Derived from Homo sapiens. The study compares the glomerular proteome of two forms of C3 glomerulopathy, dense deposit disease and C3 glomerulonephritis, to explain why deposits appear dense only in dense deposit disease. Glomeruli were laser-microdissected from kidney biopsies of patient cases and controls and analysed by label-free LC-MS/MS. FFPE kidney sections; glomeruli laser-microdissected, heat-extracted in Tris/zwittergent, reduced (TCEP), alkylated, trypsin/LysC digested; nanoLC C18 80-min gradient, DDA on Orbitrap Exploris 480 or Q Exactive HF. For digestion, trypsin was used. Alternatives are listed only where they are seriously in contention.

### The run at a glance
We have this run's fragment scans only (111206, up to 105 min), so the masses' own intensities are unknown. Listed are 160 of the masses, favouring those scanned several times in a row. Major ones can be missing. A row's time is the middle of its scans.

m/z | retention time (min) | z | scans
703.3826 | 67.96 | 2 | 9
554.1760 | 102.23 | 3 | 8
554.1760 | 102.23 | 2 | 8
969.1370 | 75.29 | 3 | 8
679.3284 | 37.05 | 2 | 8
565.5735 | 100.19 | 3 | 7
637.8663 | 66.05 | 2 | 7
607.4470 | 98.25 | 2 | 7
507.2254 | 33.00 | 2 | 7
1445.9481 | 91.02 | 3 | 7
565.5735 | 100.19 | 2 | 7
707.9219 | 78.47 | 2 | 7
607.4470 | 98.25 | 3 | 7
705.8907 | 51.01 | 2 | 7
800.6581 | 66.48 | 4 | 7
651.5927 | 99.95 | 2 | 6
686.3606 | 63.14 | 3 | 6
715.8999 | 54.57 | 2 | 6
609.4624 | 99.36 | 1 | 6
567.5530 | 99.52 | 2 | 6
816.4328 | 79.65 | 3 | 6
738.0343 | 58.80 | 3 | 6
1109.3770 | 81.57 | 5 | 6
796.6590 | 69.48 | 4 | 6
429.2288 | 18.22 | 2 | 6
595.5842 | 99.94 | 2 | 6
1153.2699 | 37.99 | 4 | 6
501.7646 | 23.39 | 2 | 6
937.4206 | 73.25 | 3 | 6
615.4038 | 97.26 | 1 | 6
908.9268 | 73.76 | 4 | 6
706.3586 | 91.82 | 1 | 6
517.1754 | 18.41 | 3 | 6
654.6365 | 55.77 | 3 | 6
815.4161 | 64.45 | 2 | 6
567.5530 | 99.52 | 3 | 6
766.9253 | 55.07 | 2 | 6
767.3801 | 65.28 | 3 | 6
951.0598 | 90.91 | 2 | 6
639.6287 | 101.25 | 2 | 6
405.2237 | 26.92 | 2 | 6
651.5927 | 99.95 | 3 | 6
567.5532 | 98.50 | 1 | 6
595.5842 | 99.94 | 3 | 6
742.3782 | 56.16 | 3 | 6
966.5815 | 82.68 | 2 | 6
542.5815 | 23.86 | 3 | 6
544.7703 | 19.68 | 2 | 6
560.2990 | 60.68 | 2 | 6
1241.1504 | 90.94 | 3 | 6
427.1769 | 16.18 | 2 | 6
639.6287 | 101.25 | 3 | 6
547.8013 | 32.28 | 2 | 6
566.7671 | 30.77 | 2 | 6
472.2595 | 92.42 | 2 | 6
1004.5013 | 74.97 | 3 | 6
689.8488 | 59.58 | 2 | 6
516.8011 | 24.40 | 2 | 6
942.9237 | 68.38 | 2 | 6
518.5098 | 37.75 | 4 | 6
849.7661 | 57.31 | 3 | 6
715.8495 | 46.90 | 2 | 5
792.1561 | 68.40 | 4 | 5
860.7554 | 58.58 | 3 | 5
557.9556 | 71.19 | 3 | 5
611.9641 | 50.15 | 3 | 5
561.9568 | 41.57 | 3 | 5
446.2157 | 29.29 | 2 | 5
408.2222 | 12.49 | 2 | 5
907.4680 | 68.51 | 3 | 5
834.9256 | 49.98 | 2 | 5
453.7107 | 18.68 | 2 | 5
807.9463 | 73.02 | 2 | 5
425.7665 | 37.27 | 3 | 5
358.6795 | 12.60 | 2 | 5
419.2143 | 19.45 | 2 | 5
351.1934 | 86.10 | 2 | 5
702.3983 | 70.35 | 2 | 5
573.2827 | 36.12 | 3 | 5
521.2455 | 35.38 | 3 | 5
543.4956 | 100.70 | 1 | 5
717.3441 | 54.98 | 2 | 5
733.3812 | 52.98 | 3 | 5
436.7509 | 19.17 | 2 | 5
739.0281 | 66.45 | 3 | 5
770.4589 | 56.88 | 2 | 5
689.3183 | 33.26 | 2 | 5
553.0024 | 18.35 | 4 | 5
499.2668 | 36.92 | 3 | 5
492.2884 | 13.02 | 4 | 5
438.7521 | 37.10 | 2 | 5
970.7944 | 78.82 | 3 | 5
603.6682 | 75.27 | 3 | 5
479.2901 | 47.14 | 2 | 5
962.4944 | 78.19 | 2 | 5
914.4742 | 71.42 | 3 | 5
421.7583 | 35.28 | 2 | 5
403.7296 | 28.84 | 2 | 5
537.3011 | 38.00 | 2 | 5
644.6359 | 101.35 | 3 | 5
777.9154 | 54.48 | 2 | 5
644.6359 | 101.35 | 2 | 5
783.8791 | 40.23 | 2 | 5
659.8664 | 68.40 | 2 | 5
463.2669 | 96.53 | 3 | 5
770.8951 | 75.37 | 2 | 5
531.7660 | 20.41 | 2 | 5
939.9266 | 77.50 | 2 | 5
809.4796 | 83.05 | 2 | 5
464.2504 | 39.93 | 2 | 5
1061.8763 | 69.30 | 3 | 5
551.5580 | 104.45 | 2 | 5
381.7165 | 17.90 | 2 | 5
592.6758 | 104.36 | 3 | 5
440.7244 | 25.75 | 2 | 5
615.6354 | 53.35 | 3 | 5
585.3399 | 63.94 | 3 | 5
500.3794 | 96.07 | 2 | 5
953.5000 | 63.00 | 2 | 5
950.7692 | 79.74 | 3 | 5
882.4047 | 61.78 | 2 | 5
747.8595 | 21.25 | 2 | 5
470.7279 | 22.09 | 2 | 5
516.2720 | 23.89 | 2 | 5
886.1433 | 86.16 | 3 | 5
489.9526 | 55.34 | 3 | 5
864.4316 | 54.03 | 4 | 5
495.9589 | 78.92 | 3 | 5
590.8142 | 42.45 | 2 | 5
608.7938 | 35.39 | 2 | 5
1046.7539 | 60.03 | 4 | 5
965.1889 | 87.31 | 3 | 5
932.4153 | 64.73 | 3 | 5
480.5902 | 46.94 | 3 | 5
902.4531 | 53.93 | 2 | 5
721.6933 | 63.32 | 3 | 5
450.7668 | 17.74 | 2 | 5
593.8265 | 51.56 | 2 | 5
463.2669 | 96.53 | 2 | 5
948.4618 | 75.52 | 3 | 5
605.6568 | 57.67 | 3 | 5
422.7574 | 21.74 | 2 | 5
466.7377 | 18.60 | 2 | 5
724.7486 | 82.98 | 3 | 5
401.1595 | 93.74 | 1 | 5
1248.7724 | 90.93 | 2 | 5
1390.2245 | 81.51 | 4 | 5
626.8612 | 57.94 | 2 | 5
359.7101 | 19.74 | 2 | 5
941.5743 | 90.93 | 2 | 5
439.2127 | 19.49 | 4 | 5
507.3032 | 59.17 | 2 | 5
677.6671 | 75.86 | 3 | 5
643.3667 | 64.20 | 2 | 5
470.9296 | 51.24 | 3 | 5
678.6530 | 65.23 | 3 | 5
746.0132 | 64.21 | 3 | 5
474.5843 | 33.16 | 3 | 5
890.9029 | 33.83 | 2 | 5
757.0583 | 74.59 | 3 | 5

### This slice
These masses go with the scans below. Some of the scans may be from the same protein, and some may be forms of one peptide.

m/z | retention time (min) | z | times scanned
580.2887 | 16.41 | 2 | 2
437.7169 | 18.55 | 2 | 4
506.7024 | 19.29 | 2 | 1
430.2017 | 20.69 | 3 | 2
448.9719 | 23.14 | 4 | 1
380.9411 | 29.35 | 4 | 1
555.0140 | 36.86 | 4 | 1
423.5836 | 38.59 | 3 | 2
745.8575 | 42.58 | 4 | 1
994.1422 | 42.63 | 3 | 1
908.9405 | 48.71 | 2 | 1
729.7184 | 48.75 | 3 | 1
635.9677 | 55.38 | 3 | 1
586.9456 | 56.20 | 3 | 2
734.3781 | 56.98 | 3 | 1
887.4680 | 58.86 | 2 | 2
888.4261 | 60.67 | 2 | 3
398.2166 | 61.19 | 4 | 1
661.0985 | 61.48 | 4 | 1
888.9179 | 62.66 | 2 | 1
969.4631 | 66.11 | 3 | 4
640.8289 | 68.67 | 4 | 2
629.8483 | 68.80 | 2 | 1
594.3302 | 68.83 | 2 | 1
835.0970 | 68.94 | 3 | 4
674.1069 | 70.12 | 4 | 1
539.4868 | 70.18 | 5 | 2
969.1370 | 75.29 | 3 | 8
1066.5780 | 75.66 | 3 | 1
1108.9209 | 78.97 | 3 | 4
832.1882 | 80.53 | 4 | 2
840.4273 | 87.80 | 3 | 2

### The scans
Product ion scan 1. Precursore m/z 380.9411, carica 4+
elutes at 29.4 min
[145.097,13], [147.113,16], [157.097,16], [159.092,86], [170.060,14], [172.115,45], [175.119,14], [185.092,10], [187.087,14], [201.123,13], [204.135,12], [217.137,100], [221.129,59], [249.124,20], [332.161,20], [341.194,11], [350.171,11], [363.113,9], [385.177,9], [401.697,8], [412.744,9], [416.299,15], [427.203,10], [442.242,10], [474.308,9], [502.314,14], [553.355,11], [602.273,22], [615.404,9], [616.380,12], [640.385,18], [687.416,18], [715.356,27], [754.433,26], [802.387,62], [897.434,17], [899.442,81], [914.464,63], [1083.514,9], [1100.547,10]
Peptide matches: {"TFTAWC[+57.0215]NSHLRK": "99%"}
From: Alpha-actinin-4 (ACTN4, O43707) (or a close relative)
What each peak is: 147.113 -> y(1); 159.092 -> immonium W; 221.129 -> a(2); 249.124 -> b(2); 332.161 -> b(3)-H2O; 350.171 -> b(3); 416.299 -> y(3); 553.355 -> y(4); 640.385 -> y(5); 754.433 -> y(6); 897.434 -> y(7)-NH3; 914.464 -> y(7); 1083.514 -> y(8)-NH3; 1100.547 -> y(8)
Probably mixed in: MIPSLC[+57.0215]THGK, charge 3, m/z 381.86; its peaks: 204.135 -> y(2); 341.194 -> y(3); 442.242 -> y(4); 602.273 -> y(5); 715.356 -> y(6); 802.387 -> y(7); 899.442 -> y(8)

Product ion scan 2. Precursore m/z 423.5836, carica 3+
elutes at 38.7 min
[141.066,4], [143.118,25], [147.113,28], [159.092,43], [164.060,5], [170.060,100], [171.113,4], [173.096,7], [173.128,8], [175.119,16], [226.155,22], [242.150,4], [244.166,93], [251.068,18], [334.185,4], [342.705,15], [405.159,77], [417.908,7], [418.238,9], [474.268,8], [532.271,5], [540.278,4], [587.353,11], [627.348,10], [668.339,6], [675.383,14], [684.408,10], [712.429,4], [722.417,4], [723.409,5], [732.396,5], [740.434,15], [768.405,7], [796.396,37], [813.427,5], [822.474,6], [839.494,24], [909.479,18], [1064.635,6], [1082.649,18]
Peptide matches: {"WEK[+14.0157]VQQLVPK": "75%", "WE[+14.0157]KVQQLVPK": "10%"}
The peaks do not settle the modification site.
From: Alpha-actinin-4 (ACTN4, O43707)
What each peak is, assuming the first: 147.113 -> y(1); 159.092 -> immonium W; 226.155 -> y(2)-H2O; 244.166 -> y(2); 334.185 -> b(5)-H2O++; 417.908 -> precursor-NH3+++; 418.238 -> precursor-NH3+++ isotope; 540.278 -> b(4)-NH3; 668.339 -> b(5)-NH3; 712.429 -> y(6); 796.396 -> b(6)-NH3; 813.427 -> b(6); 909.479 -> b(7)-NH3; 1064.635 -> y(9)-H2O; 1082.649 -> y(9)

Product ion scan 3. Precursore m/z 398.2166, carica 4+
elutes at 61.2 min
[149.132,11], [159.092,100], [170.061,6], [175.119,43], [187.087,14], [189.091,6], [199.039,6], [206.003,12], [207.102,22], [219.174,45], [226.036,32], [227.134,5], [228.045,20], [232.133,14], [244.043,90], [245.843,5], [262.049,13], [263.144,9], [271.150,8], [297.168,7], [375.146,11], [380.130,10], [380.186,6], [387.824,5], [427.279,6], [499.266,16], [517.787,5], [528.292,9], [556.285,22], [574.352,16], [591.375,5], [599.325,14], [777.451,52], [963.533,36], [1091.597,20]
Peptide matches: {"GGRLDGAWWFLRR": "99%"}
From: Tubulointerstitial nephritis antigen-like (TINAGL1, Q9GZM7)
What each peak is: 159.092 -> immonium W; 175.119 -> y(1); 271.150 -> b(3); 427.279 -> y(3)-NH3; 499.266 -> b(5); 517.787 -> y(7)++; 528.292 -> a(6); 556.285 -> b(6); 574.352 -> y(4)-NH3; 591.375 -> y(4); 777.451 -> y(5); 963.533 -> y(6); 1091.597 -> y(8)

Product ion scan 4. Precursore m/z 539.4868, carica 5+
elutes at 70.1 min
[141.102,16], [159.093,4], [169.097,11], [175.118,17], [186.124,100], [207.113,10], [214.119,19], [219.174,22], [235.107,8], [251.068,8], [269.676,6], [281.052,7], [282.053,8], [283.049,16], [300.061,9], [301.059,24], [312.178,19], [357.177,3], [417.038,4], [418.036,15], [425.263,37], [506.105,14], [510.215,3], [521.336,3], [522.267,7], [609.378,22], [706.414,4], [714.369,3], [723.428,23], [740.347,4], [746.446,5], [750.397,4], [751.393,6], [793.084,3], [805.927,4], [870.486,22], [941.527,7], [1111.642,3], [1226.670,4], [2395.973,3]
Peptide matches: {"NVNVQNFHISWKDGLAFNALIHR": "99%"}
From: Alpha-actinin-4 (ACTN4, O43707)
What each peak is: 159.093 -> immonium W; 175.118 -> y(1); 186.124 -> a(2); 214.119 -> b(2); 269.676 -> y(4)++; 312.178 -> y(2); 357.177 -> internal DGLA; 425.263 -> y(3); 609.378 -> y(5); 723.428 -> y(6); 805.927 -> y(14)-NH3++; 870.486 -> y(7); 941.527 -> y(8); 1111.642 -> y(10); 1226.670 -> y(11)

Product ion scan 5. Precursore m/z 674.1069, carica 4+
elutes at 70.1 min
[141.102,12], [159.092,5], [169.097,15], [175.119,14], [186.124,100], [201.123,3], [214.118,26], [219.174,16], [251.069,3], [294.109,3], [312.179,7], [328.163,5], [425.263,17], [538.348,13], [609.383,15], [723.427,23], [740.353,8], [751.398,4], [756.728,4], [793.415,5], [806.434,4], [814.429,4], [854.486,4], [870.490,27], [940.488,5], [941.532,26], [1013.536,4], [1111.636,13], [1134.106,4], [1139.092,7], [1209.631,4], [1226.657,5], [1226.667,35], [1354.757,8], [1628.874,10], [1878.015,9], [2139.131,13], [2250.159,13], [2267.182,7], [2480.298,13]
The same neutral mass as scan 4, in a different charge state and at about the same time. Shared peaks include scan 4's y(2), y(3), y(5), y(6), y(7), y(8), y(10) and y(11).
Peptide matches: {"NVNVQNFHISWKDGLAFNALIHR": "99%"}
From: Alpha-actinin-4 (ACTN4, O43707)
What each peak is: 159.092 -> immonium W; 175.119 -> y(1); 186.124 -> a(2); 201.123 -> internal IS; 214.118 -> b(2); 312.179 -> y(2); 328.163 -> b(3); 425.263 -> y(3); 538.348 -> y(4); 609.383 -> y(5); 723.427 -> y(6); 870.490 -> y(7); 941.532 -> y(8); 1111.636 -> y(10); 1134.106 -> y(19)++; 1209.631 -> y(11)-NH3; 1226.667 -> y(11); 1354.757 -> y(12); 1878.015 -> y(16); 2139.131 -> y(18); 2250.159 -> y(19)-NH3; 2267.182 -> y(19); 2480.298 -> y(21)

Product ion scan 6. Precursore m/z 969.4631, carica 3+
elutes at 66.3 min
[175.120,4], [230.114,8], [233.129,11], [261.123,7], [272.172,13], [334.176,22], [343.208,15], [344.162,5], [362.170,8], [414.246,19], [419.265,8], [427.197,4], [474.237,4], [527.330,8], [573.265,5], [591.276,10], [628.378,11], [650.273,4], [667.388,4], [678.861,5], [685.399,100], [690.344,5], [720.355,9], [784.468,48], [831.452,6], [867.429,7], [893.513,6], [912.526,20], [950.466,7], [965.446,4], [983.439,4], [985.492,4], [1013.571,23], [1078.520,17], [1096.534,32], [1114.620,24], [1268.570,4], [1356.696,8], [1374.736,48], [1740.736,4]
Peptide matches: {"VEQIAAIAQELN[+0.9840]ELDYYDSHNVNTR": "25%", "PGLRTTRMSWPSSFHGTGTGSGGAGGGSSR": "10%", "another sequence or form": "65%"}
The evidence is split between these peptides.
From: Alpha-actinin-4 (ACTN4, O43707), if the peptide is right
What each peak is, assuming the first: 175.120 -> y(1); 983.439 -> y(16)-NH3++; 1268.570 -> y(10); 1740.736 -> y(14)

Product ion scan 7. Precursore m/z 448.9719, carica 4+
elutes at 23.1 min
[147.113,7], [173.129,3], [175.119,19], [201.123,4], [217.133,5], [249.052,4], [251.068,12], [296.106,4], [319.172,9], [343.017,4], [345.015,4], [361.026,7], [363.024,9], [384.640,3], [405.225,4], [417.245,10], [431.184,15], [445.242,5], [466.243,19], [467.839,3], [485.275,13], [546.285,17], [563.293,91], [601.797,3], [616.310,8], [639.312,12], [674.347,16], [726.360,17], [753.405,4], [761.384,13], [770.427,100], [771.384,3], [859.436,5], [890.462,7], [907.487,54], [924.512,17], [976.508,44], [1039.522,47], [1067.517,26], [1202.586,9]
Peptide matches: {"RRGVVSDHC[+57.0215]YPFSGR": "99%"}
From: Tubulointerstitial nephritis antigen-like (TINAGL1, Q9GZM7)
What each peak is: 175.119 -> y(1); 319.172 -> y(3); 445.242 -> b(8)-H2O++; 466.243 -> y(4); 563.293 -> y(5); 726.360 -> y(6); 753.405 -> b(7)-NH3; 770.427 -> b(7); 890.462 -> b(8)-NH3; 907.487 -> b(8); 1039.522 -> a(9); 1067.517 -> b(9)
Probably mixed in: KEQVPSGAELER, charge 3, m/z 448.24; its peaks: 417.245 -> y(3); 485.275 -> b(4); 546.285 -> y(4); 674.347 -> y(6); 761.384 -> y(7)

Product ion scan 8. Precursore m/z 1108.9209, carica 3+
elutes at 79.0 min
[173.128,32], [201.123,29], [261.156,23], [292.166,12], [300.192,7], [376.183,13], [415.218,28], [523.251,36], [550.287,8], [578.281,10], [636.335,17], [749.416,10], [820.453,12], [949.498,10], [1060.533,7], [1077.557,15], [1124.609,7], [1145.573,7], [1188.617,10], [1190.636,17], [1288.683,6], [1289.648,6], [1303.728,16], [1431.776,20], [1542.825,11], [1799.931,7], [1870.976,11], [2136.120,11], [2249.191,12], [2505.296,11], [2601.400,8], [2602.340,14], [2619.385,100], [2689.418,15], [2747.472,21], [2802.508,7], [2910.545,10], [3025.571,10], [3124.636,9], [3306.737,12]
Peptide matches: {"SIVDYKPNLDLLEQQHQLIQEALIFDNK": "99%"}
From: Alpha-actinin-4 (ACTN4, O43707)
What each peak is: 173.128 -> a(2); 201.123 -> b(2); 261.156 -> y(2); 292.166 -> internal YK; 300.192 -> b(3); 376.183 -> y(3); 415.218 -> b(4); 523.251 -> y(4); 550.287 -> a(5); 578.281 -> b(5); 636.335 -> y(5); 749.416 -> y(6); 820.453 -> y(7); 949.498 -> y(8); 1060.533 -> y(9)-NH3; 1077.557 -> y(9); 1124.609 -> b(19)++; 1145.573 -> b(10); 1188.617 -> b(20)++; 1190.636 -> y(10); 1288.683 -> b(22)++; 1303.728 -> y(11); 1431.776 -> y(12); 2505.296 -> b(21); 2602.340 -> y(22)-NH3; 2619.385 -> y(22); 2689.418 -> b(23); 2747.472 -> y(23); 2802.508 -> b(24); 2910.545 -> y(24); 3025.571 -> y(25); 3124.636 -> y(26)

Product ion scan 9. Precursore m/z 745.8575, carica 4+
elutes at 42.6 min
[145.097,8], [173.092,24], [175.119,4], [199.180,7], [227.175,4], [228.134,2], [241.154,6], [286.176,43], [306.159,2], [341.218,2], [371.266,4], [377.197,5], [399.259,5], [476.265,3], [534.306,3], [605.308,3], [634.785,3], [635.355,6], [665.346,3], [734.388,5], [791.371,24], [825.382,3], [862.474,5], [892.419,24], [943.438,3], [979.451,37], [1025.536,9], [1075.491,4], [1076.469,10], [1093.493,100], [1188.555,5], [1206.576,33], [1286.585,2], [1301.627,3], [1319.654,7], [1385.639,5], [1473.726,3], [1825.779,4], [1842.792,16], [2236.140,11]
Peptide matches: {"RQATAHC[+57.0215]PNSYVNNNDIYQVTPVYR": "90%"}
From: Tubulointerstitial nephritis antigen-like (TINAGL1, Q9GZM7)
What each peak is: 175.119 -> y(1); 534.306 -> y(4); 634.785 -> b(11)-H2O++; 635.355 -> y(5); 665.346 -> b(6); 825.382 -> b(7); 862.474 -> y(7); 1025.536 -> y(8); 1286.585 -> b(11); 1385.639 -> b(12); 1825.779 -> b(16)-NH3; 1842.792 -> b(16)
Probably mixed in: TALINSTGEEVAMR, charge 2, m/z 746.38; its peaks: 173.092 -> b(2); 286.176 -> b(3); 306.159 -> y(2); 377.197 -> y(3); 399.259 -> b(4); 476.265 -> y(4); 605.308 -> y(5); 791.371 -> y(7); 892.419 -> y(8); 979.451 -> y(9); 1093.493 -> y(10); 1206.576 -> y(11); 1319.654 -> y(12)

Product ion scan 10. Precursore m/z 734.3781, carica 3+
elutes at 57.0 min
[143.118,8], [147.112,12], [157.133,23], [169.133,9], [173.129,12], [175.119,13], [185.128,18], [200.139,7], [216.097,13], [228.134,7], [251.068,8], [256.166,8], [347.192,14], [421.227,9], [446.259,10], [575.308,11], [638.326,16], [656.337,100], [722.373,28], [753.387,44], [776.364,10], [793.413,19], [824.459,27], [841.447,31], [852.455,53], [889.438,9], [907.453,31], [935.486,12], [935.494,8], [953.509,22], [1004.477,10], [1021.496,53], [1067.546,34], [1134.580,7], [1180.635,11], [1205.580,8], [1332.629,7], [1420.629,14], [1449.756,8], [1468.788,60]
Peptide matches: {"LRK[+27.9949]DDPVTNLNNAFEVAEK": "90%"}
From: Alpha-actinin-4 (ACTN4, O43707)
What each peak is: 147.112 -> y(1); 200.139 -> internal NL-CO; 216.097 -> internal TN; 228.134 -> internal NL; 347.192 -> y(3); 446.259 -> y(4); 575.308 -> y(5); 638.326 -> b(5)-H2O; 656.337 -> b(5); 722.373 -> y(6); 753.387 -> b(6); 793.413 -> y(7); 824.459 -> a(7); 852.455 -> b(7); 889.438 -> y(8)-H2O; 907.453 -> y(8); 935.494 -> b(8)-H2O; 953.509 -> b(8); 1004.477 -> y(9)-NH3; 1021.496 -> y(9); 1067.546 -> b(9); 1134.580 -> y(10); 1180.635 -> b(10); 1332.629 -> y(12)-NH3

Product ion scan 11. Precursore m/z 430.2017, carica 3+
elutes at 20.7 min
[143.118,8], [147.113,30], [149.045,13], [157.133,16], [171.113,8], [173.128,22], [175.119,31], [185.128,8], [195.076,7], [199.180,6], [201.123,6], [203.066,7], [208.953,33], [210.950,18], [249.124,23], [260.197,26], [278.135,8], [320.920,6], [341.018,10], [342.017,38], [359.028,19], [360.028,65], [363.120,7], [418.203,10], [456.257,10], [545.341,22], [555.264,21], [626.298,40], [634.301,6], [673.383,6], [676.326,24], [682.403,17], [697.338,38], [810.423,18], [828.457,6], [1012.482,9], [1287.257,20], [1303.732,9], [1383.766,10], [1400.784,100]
Peptide matches: {"FESDLAAHQDR": "99%"}
From: Alpha-actinin-4 (ACTN4, O43707) (or a close relative)
What each peak is: 175.119 -> y(1); 249.124 -> a(2); 278.135 -> y(4)++; 418.203 -> y(3); 555.264 -> y(4); 626.298 -> y(5); 697.338 -> y(6); 810.423 -> y(7); 1012.482 -> y(9)

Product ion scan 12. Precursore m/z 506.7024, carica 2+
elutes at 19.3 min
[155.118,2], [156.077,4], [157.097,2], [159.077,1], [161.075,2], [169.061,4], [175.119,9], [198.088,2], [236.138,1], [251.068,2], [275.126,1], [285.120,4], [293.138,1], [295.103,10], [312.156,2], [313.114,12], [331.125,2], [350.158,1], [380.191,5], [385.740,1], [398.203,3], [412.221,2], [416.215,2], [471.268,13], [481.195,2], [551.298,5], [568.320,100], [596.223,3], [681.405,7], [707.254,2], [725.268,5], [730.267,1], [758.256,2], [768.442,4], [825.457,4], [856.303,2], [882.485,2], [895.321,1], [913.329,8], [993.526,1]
Peptide matches: {"VGMEDMGHH": "90%"}
From: Tubulointerstitial nephritis antigen-like (TINAGL1, Q9GZM7)
What each peak is: 156.077 -> y(1); 157.097 -> b(2); 275.126 -> y(2)-H2O; 293.138 -> y(2); 350.158 -> y(3); 481.195 -> y(4); 596.223 -> y(5); 707.254 -> y(6)-H2O; 725.268 -> y(6); 856.303 -> y(7); 895.321 -> y(8)-H2O; 913.329 -> y(8)
Probably mixed in: EGGSLPPQAR, charge 2, m/z 506.26; its peaks: 175.119 -> y(1); 331.125 -> b(4); 471.268 -> y(4); 568.320 -> y(5); 681.405 -> y(6); 768.442 -> y(7); 825.457 -> y(8); 882.485 -> y(9)

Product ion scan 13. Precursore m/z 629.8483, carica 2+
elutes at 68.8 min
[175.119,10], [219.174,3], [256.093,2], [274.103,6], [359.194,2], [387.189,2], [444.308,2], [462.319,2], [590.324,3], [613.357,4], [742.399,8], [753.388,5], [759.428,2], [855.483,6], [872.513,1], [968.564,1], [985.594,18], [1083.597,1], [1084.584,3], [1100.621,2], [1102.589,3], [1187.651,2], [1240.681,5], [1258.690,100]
Peptide matches: {"ASDLLEWIRR": "99%"}
From: Alpha-actinin-4 (ACTN4, O43707) (or a close relative)
What each peak is: 175.119 -> y(1); 256.093 -> b(3)-H2O; 274.103 -> b(3); 359.194 -> a(4); 387.189 -> b(4); 444.308 -> y(3); 613.357 -> y(4)-NH3; 742.399 -> y(5)-NH3; 759.428 -> y(5); 855.483 -> y(6)-NH3; 872.513 -> y(6); 968.564 -> y(7)-NH3; 985.594 -> y(7); 1083.597 -> y(8)-NH3; 1084.584 -> b(9); 1100.621 -> y(8); 1187.651 -> y(9); 1258.690 -> precursor

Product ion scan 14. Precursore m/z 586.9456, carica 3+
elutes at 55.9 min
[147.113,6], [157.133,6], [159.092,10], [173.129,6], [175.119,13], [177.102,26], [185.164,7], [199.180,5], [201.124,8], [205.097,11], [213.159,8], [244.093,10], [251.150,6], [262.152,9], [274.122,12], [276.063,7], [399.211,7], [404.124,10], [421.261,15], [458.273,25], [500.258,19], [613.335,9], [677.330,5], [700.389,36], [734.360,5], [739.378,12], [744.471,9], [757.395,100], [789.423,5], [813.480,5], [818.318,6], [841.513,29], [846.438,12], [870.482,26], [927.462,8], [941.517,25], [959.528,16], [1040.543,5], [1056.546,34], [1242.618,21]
Peptide matches: {"IC[+57.0215]DQWDALGSLTHSR": "99%"}
From: Alpha-actinin-4 (ACTN4, O43707)
What each peak is: 159.092 -> immonium W; 173.129 -> internal SL-CO; 175.119 -> y(1); 201.124 -> internal SL; 244.093 -> internal DQ; 262.152 -> y(2); 274.122 -> b(2); 276.063 -> internal C[+57.0215]D; 399.211 -> y(3); 404.124 -> internal C[+57.0215]DQ; 500.258 -> y(4); 613.335 -> y(5); 677.330 -> y(12)-NH3++; 734.360 -> y(13)-H2O++; 739.378 -> y(7)-H2O; 757.395 -> y(7); 818.318 -> b(6); 870.482 -> y(8); 941.517 -> y(9); 1056.546 -> y(10); 1242.618 -> y(11)

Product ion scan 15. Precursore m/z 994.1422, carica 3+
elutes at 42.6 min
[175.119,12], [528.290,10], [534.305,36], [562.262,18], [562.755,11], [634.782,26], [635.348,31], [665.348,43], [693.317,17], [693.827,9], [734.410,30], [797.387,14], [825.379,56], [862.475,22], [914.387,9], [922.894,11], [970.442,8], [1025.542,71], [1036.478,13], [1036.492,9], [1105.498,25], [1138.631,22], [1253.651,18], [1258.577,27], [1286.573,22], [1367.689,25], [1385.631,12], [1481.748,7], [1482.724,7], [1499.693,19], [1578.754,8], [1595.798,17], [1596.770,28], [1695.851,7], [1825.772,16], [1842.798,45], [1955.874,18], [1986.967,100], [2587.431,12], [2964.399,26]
Same neutral mass as scan 9, at another charge and at about the same time. Shared peaks include that scan's b(11), b(12), b(16), y(1), y(4), y(5), y(7) and y(8).
Peptide matches: {"RQATAHC[+57.0215]PNSYVNNNDIYQVTPVYR": "99%"}
From: Tubulointerstitial nephritis antigen-like (TINAGL1, Q9GZM7)
What each peak is: 175.119 -> y(1); 528.290 -> b(5); 534.305 -> y(4); 562.262 -> b(10)++; 634.782 -> b(11)-H2O++; 635.348 -> y(5); 665.348 -> b(6); 693.317 -> b(12)++; 734.410 -> y(6); 797.387 -> a(7); 825.379 -> b(7); 862.475 -> y(7); 1025.542 -> y(8); 1036.478 -> b(9); 1105.498 -> b(10)-H2O; 1138.631 -> y(9); 1253.651 -> y(10); 1258.577 -> a(11); 1286.573 -> b(11); 1367.689 -> y(11); 1385.631 -> b(12); 1481.748 -> y(12); 1499.693 -> b(13); 1578.754 -> y(13)-NH3; 1595.798 -> y(13); 1825.772 -> b(16)-NH3; 1842.798 -> b(16); 1955.874 -> b(17)

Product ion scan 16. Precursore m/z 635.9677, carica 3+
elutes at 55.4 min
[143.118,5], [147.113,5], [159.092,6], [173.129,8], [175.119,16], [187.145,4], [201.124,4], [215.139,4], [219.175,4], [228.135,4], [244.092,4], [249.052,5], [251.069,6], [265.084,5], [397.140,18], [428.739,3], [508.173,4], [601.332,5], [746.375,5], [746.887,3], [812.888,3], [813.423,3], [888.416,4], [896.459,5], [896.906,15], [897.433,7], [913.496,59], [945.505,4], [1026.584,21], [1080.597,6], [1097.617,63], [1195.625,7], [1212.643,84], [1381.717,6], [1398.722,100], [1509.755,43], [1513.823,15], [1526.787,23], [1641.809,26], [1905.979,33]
Peptide matches: {"IC[+47.9847]DQWDALGSLTHSRR": "90%"}
From: Alpha-actinin-4 (ACTN4, O43707)
What each peak is: 159.092 -> immonium W; 173.129 -> internal SL-CO; 175.119 -> y(1); 187.145 -> internal LT-CO; 201.124 -> internal SL; 215.139 -> internal LT; 244.092 -> internal DQ; 265.084 -> b(2); 428.739 -> y(7)++; 508.173 -> b(4); 812.888 -> y(14)-NH3++; 896.906 -> y(15)++; 913.496 -> y(8); 1026.584 -> y(9); 1080.597 -> y(10)-NH3; 1097.617 -> y(10); 1195.625 -> y(11)-NH3; 1212.643 -> y(11); 1398.722 -> y(12); 1509.755 -> y(13)-NH3; 1526.787 -> y(13); 1641.809 -> y(14)

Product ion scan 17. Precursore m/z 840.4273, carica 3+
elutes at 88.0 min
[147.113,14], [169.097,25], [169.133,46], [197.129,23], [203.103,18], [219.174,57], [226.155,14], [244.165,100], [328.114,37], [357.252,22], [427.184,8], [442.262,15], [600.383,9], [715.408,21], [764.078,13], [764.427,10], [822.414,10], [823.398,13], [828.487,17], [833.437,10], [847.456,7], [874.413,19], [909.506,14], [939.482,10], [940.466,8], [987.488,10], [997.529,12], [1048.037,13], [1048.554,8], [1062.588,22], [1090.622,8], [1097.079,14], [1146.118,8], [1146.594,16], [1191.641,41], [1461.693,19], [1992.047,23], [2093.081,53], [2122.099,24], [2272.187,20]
Peptide matches: {"DDPVTNLNNAFEVAEK[+14.0157]YLDIPK": "30%", "another sequence or form": "70%"}
From: Alpha-actinin-4 (ACTN4, O43707), if the peptide is right
What each peak is: 147.113 -> y(1); 226.155 -> y(2)-H2O; 244.165 -> y(2); 328.114 -> b(3); 357.252 -> y(3); 427.184 -> b(4); 1090.622 -> y(9); 1992.047 -> y(17); 2093.081 -> y(18); 2272.187 -> y(20)-NH3

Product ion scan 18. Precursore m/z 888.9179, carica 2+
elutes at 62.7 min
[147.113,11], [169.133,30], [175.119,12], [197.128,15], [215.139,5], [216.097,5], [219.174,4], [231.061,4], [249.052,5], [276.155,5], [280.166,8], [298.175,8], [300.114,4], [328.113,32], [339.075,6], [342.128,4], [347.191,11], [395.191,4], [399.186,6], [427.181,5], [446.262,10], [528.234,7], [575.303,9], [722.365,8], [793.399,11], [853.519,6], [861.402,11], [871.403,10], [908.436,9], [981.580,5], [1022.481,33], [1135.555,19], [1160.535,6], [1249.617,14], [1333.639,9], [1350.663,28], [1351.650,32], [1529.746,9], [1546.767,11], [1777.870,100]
Against scan 10, the neutral mass is about 424.29 Da lighter. Shared peaks include scan 10's y(1), y(3), y(4), y(5), y(6) and y(7).
Peptide matches: {"DDPVTNLNN[+0.9840]AFEVAEK": "95%"}
From: Alpha-actinin-4 (ACTN4, O43707)
What each peak is: 147.113 -> y(1); 169.133 -> internal PV-CO; 197.128 -> internal PV; 216.097 -> internal TN; 231.061 -> b(2); 276.155 -> y(2); 280.166 -> internal PVT-H2O; 298.175 -> internal PVT; 300.114 -> a(3); 328.113 -> b(3); 347.191 -> y(3); 399.186 -> a(4); 427.181 -> b(4); 446.262 -> y(4); 528.234 -> b(5); 575.303 -> y(5); 722.365 -> y(6); 793.399 -> y(7); 908.436 -> y(8); 1022.481 -> y(9); 1135.555 -> y(10); 1249.617 -> y(11); 1333.639 -> y(12)-NH3; 1350.663 -> y(12); 1529.746 -> y(14)-NH3; 1546.767 -> y(14)

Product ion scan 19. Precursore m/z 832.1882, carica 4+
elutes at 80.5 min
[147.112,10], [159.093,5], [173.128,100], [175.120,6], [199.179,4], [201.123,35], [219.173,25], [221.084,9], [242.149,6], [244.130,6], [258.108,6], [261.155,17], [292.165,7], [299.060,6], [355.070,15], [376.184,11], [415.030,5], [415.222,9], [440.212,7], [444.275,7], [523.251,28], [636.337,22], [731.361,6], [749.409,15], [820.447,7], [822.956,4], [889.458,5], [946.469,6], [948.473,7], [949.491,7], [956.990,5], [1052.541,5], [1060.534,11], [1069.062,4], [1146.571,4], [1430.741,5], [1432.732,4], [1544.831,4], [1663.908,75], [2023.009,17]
Against scan 8, this peptide measures about 0.98 Da heavier. Recurring here: that scan's b(4), y(2), y(3), y(4), y(5), y(6), y(7) and y(8). Moved by the same mass: scan 8's b(10) to 1146.571.
Peptide matches: {"SIVDYKPN[+0.9840]LDLLEQQHQLIQEALIFDNK": "70%", "another sequence or form": "30%"}
From: Alpha-actinin-4 (ACTN4, O43707), if the peptide is right
What each peak is: 147.112 -> y(1); 173.128 -> a(2); 201.123 -> b(2); 242.149 -> internal QL; 244.130 -> y(2)-NH3; 258.108 -> internal EQ; 261.155 -> y(2); 292.165 -> internal YK; 376.184 -> y(3); 415.222 -> b(4); 523.251 -> y(4); 636.337 -> y(5); 749.409 -> y(6); 820.447 -> y(7); 949.491 -> y(8); 1060.534 -> b(27)+++; 1146.571 -> b(10); 2023.009 -> b(17)

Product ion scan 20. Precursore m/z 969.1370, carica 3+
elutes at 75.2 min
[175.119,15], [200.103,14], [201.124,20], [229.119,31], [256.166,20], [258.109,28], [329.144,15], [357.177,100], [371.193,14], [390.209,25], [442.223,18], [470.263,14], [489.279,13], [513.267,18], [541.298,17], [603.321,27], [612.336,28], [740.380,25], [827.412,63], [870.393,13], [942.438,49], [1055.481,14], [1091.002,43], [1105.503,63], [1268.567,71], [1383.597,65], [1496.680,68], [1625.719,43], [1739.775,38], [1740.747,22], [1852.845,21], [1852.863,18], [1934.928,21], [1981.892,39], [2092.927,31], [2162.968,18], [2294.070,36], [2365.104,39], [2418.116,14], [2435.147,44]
Peptide matches: {"VEQIAAIAQELNELDYYDSHNVNTR": "99%"}
From: Alpha-actinin-4 (ACTN4, O43707)
What each peak is: 175.119 -> y(1); 200.103 -> internal AQ; 201.124 -> a(2); 229.119 -> b(2); 256.166 -> internal IAA; 258.109 -> internal EQ; 329.144 -> internal AQE; 357.177 -> b(3); 371.193 -> internal EQI; 390.209 -> y(3); 470.263 -> b(4); 489.279 -> y(4); 541.298 -> b(5); 603.321 -> y(5); 612.336 -> b(6); 740.380 -> y(6); 827.412 -> y(7); 870.393 -> y(14)++; 942.438 -> y(8); 1055.481 -> y(17)++; 1091.002 -> y(18)++; 1105.503 -> y(9); 1268.567 -> y(10); 1383.597 -> y(11); 1496.680 -> y(12); 1625.719 -> y(13); 1739.775 -> y(14); 1852.845 -> y(15); 1981.892 -> y(16); 2092.927 -> y(17)-NH3; 2162.968 -> y(18)-H2O; 2294.070 -> y(19); 2365.104 -> y(20); 2418.116 -> y(21)-H2O

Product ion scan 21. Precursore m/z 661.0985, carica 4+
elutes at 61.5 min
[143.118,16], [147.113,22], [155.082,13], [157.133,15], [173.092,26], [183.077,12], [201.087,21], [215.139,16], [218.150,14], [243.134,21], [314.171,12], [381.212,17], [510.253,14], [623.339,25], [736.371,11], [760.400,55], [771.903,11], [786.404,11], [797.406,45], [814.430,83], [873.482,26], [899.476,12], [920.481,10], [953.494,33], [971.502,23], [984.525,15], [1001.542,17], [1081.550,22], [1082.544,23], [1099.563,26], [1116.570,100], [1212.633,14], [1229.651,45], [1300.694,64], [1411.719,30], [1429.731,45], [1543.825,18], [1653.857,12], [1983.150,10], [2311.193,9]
Peptide matches: {"EALEKTEK[+42.0106]QLEAIDQLHLEYAK": "85%", "another sequence or form": "15%"}
From: Alpha-actinin-4 (ACTN4, O43707)
What each peak is: 143.118 -> immonium K(ac); 147.113 -> y(1); 173.092 -> a(2); 183.077 -> b(2)-H2O; 201.087 -> b(2); 215.139 -> internal LE-CO; 218.150 -> y(2); 243.134 -> internal LE; 314.171 -> b(3); 381.212 -> y(3); 510.253 -> y(4); 623.339 -> y(5); 760.400 -> y(6); 771.903 -> y(13)++; 814.430 -> y(20)+++; 873.482 -> y(7); 953.494 -> b(8)-H2O; 971.502 -> b(8); 1001.542 -> y(8); 1081.550 -> b(9)-H2O; 1082.544 -> b(9)-NH3; 1099.563 -> b(9); 1116.570 -> y(9); 1229.651 -> y(10); 1300.694 -> y(11); 1411.719 -> y(12)-H2O; 1429.731 -> y(12); 1653.857 -> y(14)-NH3; 2311.193 -> y(19)-NH3

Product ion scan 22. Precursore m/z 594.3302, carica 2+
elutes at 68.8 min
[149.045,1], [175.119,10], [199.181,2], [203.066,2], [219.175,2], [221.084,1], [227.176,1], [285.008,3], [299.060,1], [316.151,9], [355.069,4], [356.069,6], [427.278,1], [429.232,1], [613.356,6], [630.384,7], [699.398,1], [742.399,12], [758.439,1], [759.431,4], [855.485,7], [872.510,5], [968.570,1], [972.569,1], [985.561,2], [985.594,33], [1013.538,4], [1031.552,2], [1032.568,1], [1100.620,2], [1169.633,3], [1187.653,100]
Relative to scan 13, this peptide measures about 71.04 Da lighter. Recurring here: that scan's y(1), y(5), y(6), y(7) and y(8). Moved by the same mass: scan 13's b(3) to 203.066 (b(2) here), b(4) to 316.151 (b(3) here), b(9) to 1013.538 (b(8) here).
Peptide matches: {"SDLLEWIRR": "99%"}
From: Alpha-actinin-4 (ACTN4, O43707) (or a close relative)
What each peak is: 175.119 -> y(1); 199.181 -> internal LL-CO; 203.066 -> b(2); 227.176 -> internal LL; 316.151 -> b(3); 427.278 -> y(3)-NH3; 429.232 -> b(4); 613.356 -> y(4)-NH3; 630.384 -> y(4); 742.399 -> y(5)-NH3; 759.431 -> y(5); 855.485 -> y(6)-NH3; 872.510 -> y(6); 968.570 -> y(7)-NH3; 985.594 -> y(7); 1013.538 -> b(8); 1100.620 -> y(8); 1187.653 -> precursor

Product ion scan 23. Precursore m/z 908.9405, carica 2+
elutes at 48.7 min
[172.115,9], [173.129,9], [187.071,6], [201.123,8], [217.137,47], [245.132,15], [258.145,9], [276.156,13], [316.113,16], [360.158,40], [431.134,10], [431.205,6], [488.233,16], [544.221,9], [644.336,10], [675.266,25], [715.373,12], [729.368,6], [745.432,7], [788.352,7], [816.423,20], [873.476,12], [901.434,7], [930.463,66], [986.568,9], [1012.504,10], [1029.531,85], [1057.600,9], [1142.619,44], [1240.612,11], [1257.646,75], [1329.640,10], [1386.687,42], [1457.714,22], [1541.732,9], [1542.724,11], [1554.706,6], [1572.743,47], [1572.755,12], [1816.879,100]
Peptide matches: {"MLDAEDIVNTARPDEK": "99%"}
From: Alpha-actinin-4 (ACTN4, O43707)
What each peak is: 187.071 -> internal DA; 217.137 -> a(2); 245.132 -> b(2); 258.145 -> y(2)-H2O; 276.156 -> y(2); 316.113 -> internal DAE; 360.158 -> b(3); 488.233 -> y(4); 644.336 -> y(5); 675.266 -> b(6); 715.373 -> y(6); 729.368 -> y(13)++; 788.352 -> b(7); 816.423 -> y(7); 930.463 -> y(8); 1012.504 -> y(9)-NH3; 1029.531 -> y(9); 1142.619 -> y(10); 1240.612 -> y(11)-NH3; 1257.646 -> y(11); 1329.640 -> b(12); 1386.687 -> y(12); 1457.714 -> y(13); 1541.732 -> b(14); 1542.724 -> b(14) isotope; 1572.755 -> y(14); 1816.879 -> precursor

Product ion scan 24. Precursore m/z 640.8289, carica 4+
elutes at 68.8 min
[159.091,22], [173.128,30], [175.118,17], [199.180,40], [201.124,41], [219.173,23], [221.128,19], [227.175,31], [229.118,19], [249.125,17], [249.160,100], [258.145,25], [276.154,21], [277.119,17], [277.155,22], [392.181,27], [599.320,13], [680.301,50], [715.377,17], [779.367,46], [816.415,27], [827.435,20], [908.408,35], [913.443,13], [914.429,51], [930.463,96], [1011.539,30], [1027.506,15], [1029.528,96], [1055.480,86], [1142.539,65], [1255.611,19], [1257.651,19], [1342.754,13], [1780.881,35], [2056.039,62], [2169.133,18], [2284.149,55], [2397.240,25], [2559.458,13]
Peptide matches: {"YLDIPK[+14.0157]MLDAEDIVNTARPDEK": "30%", "another sequence or form": "70%"}
From: Alpha-actinin-4 (ACTN4, O43707), if the peptide is right
What each peak is: 201.124 -> internal LD-CO; 229.118 -> internal LD; 249.160 -> a(2); 258.145 -> y(2)-H2O; 276.154 -> y(2); 277.155 -> b(2); 392.181 -> b(3); 599.320 -> internal PK[+14.0157]MLD; 715.377 -> y(6); 816.415 -> y(7); 913.443 -> y(8)-NH3; 930.463 -> y(8); 1011.539 -> y(9)-H2O; 1029.528 -> y(9); 1257.651 -> y(11); 2056.039 -> y(18); 2169.133 -> y(19); 2284.149 -> y(20); 2397.240 -> y(21)

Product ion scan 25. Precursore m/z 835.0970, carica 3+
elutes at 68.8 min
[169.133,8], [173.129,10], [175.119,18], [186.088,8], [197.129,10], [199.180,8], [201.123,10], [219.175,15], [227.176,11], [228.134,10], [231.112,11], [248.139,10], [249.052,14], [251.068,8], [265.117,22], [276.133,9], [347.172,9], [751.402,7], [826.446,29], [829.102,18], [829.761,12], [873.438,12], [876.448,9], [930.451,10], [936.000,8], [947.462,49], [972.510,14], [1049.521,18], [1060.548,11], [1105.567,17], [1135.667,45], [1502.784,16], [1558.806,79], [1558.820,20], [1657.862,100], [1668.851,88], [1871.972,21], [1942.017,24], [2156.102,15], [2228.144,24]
Peptide matches: {"QFASQANVVGPWIQTK[+14.0157]MEEIGR": "30%", "another sequence or form": "70%"}
From: Alpha-actinin-4 (ACTN4, O43707), if the peptide is right
What each peak is: 175.119 -> y(1); 248.139 -> a(2); 276.133 -> b(2); 347.172 -> b(3); 751.402 -> y(12)++; 829.102 -> precursor-H2O+++; 876.448 -> y(7); 936.000 -> y(16)++; 1105.567 -> y(9); 1558.806 -> y(13); 1657.862 -> y(14); 1942.017 -> y(17); 2228.144 -> y(20)

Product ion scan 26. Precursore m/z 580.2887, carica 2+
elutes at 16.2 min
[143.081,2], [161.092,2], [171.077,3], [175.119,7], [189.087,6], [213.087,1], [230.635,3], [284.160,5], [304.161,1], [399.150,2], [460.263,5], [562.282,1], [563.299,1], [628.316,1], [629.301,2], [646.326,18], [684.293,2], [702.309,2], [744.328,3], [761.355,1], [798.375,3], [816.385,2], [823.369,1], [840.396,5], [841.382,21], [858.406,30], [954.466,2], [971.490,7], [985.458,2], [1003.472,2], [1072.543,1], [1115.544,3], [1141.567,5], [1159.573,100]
Peptide matches: {"STLPDADRER": "99%"}
From: Alpha-actinin-4 (ACTN4, O43707)
What each peak is: 161.092 -> a(2); 171.077 -> b(2)-H2O; 175.119 -> y(1); 189.087 -> b(2); 213.087 -> internal PD; 284.160 -> b(3)-H2O; 304.161 -> y(2); 399.150 -> internal PDAD; 460.263 -> y(3); 628.316 -> y(5)-H2O; 629.301 -> y(5)-NH3; 646.326 -> y(5); 684.293 -> internal PDADRE; 744.328 -> y(6)-NH3; 761.355 -> y(6); 840.396 -> y(7)-H2O; 841.382 -> y(7)-NH3; 858.406 -> y(7); 954.466 -> y(8)-NH3; 971.490 -> y(8); 985.458 -> b(9); 1072.543 -> y(9); 1159.573 -> precursor

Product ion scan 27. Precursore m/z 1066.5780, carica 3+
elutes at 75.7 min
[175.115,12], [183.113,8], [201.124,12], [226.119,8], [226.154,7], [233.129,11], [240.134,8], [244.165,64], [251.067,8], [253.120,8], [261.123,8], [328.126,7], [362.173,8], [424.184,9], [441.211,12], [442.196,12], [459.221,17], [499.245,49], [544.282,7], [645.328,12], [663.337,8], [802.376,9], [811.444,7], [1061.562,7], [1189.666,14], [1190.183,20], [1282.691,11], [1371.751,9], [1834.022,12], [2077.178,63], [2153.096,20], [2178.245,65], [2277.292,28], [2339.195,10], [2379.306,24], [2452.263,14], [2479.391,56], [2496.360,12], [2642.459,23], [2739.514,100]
Peptide matches: {"LSGSNPYTTVTPQIINSK[+42.0106]WEKVQQLVPK": "30%", "another sequence or form": "70%"}
From: Alpha-actinin-4 (ACTN4, O43707), if the peptide is right
What each peak is: 183.113 -> b(2)-H2O; 201.124 -> b(2); 226.119 -> internal PQ; 226.154 -> y(2)-H2O; 233.129 -> internal PY-CO; 240.134 -> b(3)-H2O; 244.165 -> y(2); 261.123 -> internal PY; 362.173 -> internal PYT; 441.211 -> b(5)-H2O; 442.196 -> b(5)-NH3; 459.221 -> b(5); 663.337 -> internal PYTTVT; 802.376 -> b(8)-H2O; 1189.666 -> y(20)++; 2077.178 -> y(17); 2178.245 -> y(18); 2277.292 -> y(19); 2479.391 -> y(21); 2642.459 -> y(22); 2739.514 -> y(23)

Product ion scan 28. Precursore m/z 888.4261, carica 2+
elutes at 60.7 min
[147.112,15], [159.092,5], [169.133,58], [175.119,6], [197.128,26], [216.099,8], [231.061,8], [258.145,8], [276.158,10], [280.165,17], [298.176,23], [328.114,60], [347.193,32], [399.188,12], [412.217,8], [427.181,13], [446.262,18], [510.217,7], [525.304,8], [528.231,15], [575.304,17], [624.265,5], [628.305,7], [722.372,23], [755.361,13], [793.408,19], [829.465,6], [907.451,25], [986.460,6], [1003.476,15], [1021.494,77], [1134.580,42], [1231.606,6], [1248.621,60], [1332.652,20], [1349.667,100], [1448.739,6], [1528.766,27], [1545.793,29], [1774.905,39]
Relative to scan 18, the neutral mass is about 0.98 Da lighter. The peaks in common include that scan's b(5), y(1), y(2), y(3), y(4), y(5), y(6) and y(7). Moved by the same mass: that scan's y(8) to 907.451, y(9) to 1021.494, y(10) to 1134.580, y(11) to 1248.621, y(12) to 1349.667.
Peptide matches: {"DDPVTNLNNAFEVAEK": "99%"}
From: Alpha-actinin-4 (ACTN4, O43707)
What each peak is: 147.112 -> y(1); 169.133 -> internal PV-CO; 197.128 -> internal PV; 216.099 -> internal TN; 231.061 -> b(2); 258.145 -> y(2)-H2O; 276.158 -> y(2); 280.165 -> internal PVT-H2O; 298.176 -> internal PVT; 328.114 -> b(3); 347.193 -> y(3); 399.188 -> a(4); 412.217 -> internal PVTN; 427.181 -> b(4); 446.262 -> y(4); 510.217 -> b(5)-H2O; 525.304 -> internal PVTNL; 528.231 -> b(5); 575.304 -> y(5); 624.265 -> b(6)-H2O; 722.372 -> y(6); 755.361 -> b(7); 793.408 -> y(7); 907.451 -> y(8); 1003.476 -> y(9)-H2O; 1021.494 -> y(9); 1134.580 -> y(10); 1231.606 -> y(11)-NH3; 1248.621 -> y(11); 1332.652 -> y(12)-NH3; 1349.667 -> y(12); 1448.739 -> y(13); 1528.766 -> y(14)-NH3; 1545.793 -> y(14)

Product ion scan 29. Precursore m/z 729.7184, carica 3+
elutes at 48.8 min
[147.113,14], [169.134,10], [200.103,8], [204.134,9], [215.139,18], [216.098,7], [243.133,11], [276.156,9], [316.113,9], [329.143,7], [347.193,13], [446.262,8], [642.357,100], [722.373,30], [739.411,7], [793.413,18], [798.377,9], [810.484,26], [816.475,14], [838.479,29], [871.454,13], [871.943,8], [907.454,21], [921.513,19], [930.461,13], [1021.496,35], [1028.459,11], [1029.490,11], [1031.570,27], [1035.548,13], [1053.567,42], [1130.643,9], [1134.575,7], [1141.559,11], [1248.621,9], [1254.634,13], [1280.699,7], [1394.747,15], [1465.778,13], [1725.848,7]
Relative to scan 10, the neutral mass is about 13.98 Da lighter. Recurring here: scan 10's y(1), y(3), y(4), y(6), y(7), y(8), y(9) and y(10). Moved by the same mass: that scan's b(5) to 642.357, b(6) to 739.411, b(7) to 838.479, b(9) to 1053.567.
Peptide matches: {"LRK[+14.0157]DDPVTNLNNAFEVAEK": "65%", "LR[+14.0157]KDDPVTNLNNAFEVAEK": "10%", "LRKDD[+14.0157]PVTNLNNAFEVAEK": "5%", "LRKD[+14.0157]DPVTNLNNAFEVAEK": "5%"}
The peaks do not settle the modification site.
From: Alpha-actinin-4 (ACTN4, O43707)
What each peak is, assuming the first: 147.113 -> y(1); 216.098 -> internal TN; 276.156 -> y(2); 347.193 -> y(3); 446.262 -> y(4); 642.357 -> b(5); 722.373 -> y(6); 739.411 -> b(6); 793.413 -> y(7); 810.484 -> a(7); 838.479 -> b(7); 871.454 -> b(15)++; 907.454 -> y(8); 921.513 -> b(8)-H2O; 1021.496 -> y(9); 1053.567 -> b(9); 1134.575 -> y(10); 1248.621 -> y(11); 1280.699 -> b(11); 1394.747 -> b(12); 1465.778 -> b(13)

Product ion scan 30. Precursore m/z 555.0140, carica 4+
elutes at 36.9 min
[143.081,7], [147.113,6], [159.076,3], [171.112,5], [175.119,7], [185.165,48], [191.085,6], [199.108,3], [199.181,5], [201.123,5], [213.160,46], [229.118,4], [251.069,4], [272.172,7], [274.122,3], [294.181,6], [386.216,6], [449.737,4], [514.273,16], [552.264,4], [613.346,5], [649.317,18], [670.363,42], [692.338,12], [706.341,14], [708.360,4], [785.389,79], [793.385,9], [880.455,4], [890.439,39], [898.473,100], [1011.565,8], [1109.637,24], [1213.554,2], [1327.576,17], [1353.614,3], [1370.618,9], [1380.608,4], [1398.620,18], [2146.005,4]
Peptide matches: unidentified

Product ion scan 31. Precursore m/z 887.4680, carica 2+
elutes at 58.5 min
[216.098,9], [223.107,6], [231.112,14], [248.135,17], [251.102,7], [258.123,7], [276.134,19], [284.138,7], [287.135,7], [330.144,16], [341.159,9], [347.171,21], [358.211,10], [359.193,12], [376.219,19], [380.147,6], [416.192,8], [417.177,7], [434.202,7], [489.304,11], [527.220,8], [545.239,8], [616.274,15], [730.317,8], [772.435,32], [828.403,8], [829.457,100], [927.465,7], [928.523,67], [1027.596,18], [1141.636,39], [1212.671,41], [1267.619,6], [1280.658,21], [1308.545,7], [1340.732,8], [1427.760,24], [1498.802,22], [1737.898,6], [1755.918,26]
Peptide matches: {"QFASQANVVGPWIQTK": "99%"}
From: Alpha-actinin-4 (ACTN4, O43707)
What each peak is: 216.098 -> internal SQ; 258.123 -> b(2)-H2O; 276.134 -> b(2); 284.138 -> internal PW; 287.135 -> internal ASQ; 330.144 -> b(3)-NH3; 341.159 -> internal GPW; 347.171 -> b(3); 358.211 -> y(3)-H2O; 359.193 -> y(3)-NH3; 376.219 -> y(3); 416.192 -> b(4)-H2O; 417.177 -> b(4)-NH3; 434.202 -> b(4); 489.304 -> y(4); 545.239 -> b(5)-NH3; 616.274 -> b(6)-NH3; 730.317 -> b(7)-NH3; 772.435 -> y(6); 828.403 -> b(8)-H2O; 829.457 -> y(7); 927.465 -> b(9)-H2O; 928.523 -> y(8); 1027.596 -> y(9); 1141.636 -> y(10); 1212.671 -> y(11); 1267.619 -> b(12)-H2O; 1340.732 -> y(12); 1427.760 -> y(13); 1498.802 -> y(14)

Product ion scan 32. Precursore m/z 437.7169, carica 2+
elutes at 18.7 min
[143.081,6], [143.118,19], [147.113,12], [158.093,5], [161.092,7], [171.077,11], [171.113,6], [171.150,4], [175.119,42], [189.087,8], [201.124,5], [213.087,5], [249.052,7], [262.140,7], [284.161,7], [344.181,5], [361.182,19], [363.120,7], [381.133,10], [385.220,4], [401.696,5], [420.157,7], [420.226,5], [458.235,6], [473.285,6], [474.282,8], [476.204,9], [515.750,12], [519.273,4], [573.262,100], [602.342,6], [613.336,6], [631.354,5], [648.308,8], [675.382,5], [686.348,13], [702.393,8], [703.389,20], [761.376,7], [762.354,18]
Compared with scan 26, this peptide measures about 285.14 Da lighter. Shared peaks include that scan's b(2) and y(1). Shifted by that mass: scan 26's y(5) to 361.182 (y(3) here), y(7) to 573.262 (y(5) here), y(8) to 686.348 (y(6) here).
Peptide matches: {"STLPDADR": "99%"}
From: Alpha-actinin-4 (ACTN4, O43707)
What each peak is: 158.093 -> y(1)-NH3; 161.092 -> a(2); 171.077 -> b(2)-H2O; 175.119 -> y(1); 189.087 -> b(2); 213.087 -> internal PD; 284.161 -> b(3)-H2O; 361.182 -> y(3); 573.262 -> y(5); 686.348 -> y(6)

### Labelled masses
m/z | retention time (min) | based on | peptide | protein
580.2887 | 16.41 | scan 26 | STLPDADRER | ACTN4
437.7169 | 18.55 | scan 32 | STLPDADR | ACTN4
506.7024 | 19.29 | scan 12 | VGMEDMGHH | TINAGL1
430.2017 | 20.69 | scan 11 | FESDLAAHQDR | ACTN4 (or a close relative)
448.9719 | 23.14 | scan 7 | RRGVVSDHC[+57.0215]YPFSGR | TINAGL1
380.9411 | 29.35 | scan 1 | TFTAWC[+57.0215]NSHLRK | ACTN4 (or a close relative)
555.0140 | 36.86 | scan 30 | unknown | -
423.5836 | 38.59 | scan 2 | WEK[+14.0157]VQQLVPK (site uncertain) | ACTN4
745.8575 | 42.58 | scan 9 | RQATAHC[+57.0215]PNSYVNNNDIYQVTPVYR | TINAGL1
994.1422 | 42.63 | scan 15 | RQATAHC[+57.0215]PNSYVNNNDIYQVTPVYR | TINAGL1
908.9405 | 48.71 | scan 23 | MLDAEDIVNTARPDEK | ACTN4
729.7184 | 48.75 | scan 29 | LRK[+14.0157]DDPVTNLNNAFEVAEK (site uncertain) | ACTN4
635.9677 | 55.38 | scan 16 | IC[+47.9847]DQWDALGSLTHSRR | ACTN4
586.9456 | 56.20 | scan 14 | IC[+57.0215]DQWDALGSLTHSR | ACTN4
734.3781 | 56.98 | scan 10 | LRK[+27.9949]DDPVTNLNNAFEVAEK | ACTN4
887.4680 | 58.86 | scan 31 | QFASQANVVGPWIQTK | ACTN4
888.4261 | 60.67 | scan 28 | DDPVTNLNNAFEVAEK | ACTN4
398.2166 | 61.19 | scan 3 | GGRLDGAWWFLRR | TINAGL1
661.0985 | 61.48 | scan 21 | EALEKTEK[+42.0106]QLEAIDQLHLEYAK | ACTN4
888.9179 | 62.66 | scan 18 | DDPVTNLNN[+0.9840]AFEVAEK | ACTN4
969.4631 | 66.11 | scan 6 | VEQIAAIAQELN[+0.9840]ELDYYDSHNVNTR (only a guess) | ACTN4, if the peptide is right
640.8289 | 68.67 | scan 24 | YLDIPK[+14.0157]MLDAEDIVNTARPDEK (only a guess) | ACTN4, if the peptide is right
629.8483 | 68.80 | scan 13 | ASDLLEWIRR | ACTN4 (or a close relative)
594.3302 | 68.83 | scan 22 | SDLLEWIRR | ACTN4 (or a close relative)
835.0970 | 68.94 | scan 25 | QFASQANVVGPWIQTK[+14.0157]MEEIGR (only a guess) | ACTN4, if the peptide is right
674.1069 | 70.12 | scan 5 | NVNVQNFHISWKDGLAFNALIHR | ACTN4
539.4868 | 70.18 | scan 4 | NVNVQNFHISWKDGLAFNALIHR | ACTN4
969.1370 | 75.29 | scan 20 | VEQIAAIAQELNELDYYDSHNVNTR | ACTN4
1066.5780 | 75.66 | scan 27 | LSGSNPYTTVTPQIINSK[+42.0106]WEKVQQLVPK (only a guess) | ACTN4, if the peptide is right
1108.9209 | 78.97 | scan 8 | SIVDYKPNLDLLEQQHQLIQEALIFDNK | ACTN4
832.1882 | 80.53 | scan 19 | SIVDYKPN[+0.9840]LDLLEQQHQLIQEALIFDNK (uncertain) | ACTN4, if the peptide is right
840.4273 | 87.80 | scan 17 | DDPVTNLNNAFEVAEK[+14.0157]YLDIPK (only a guess) | ACTN4, if the peptide is right

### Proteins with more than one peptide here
- Scans 1, 2, 4, 5, 8, 10, 11, 13, 14, 16, 18, 20, 21, 22, 23, 26, 28, 29, 31 and 32: 17 peptides of Alpha-actinin-4 (ACTN4, O43707). These scans cover residues 55-66, 182-204, 215-233, 240-255, 302-311, 459-494, 498-535, 575-584, 623-632, 653-668 and 696-723 of its 911 residues. 4 of the peptides could also come from a close relative. Scans 6, 17, 19, 24, 25 and 27 may belong here too.
- Scans 3, 7, 9, 12 and 15: 4 peptides of Tubulointerstitial nephritis antigen-like (TINAGL1, Q9GZM7). These scans cover residues 272-298, 321-345 and 459-467 of its 467 residues.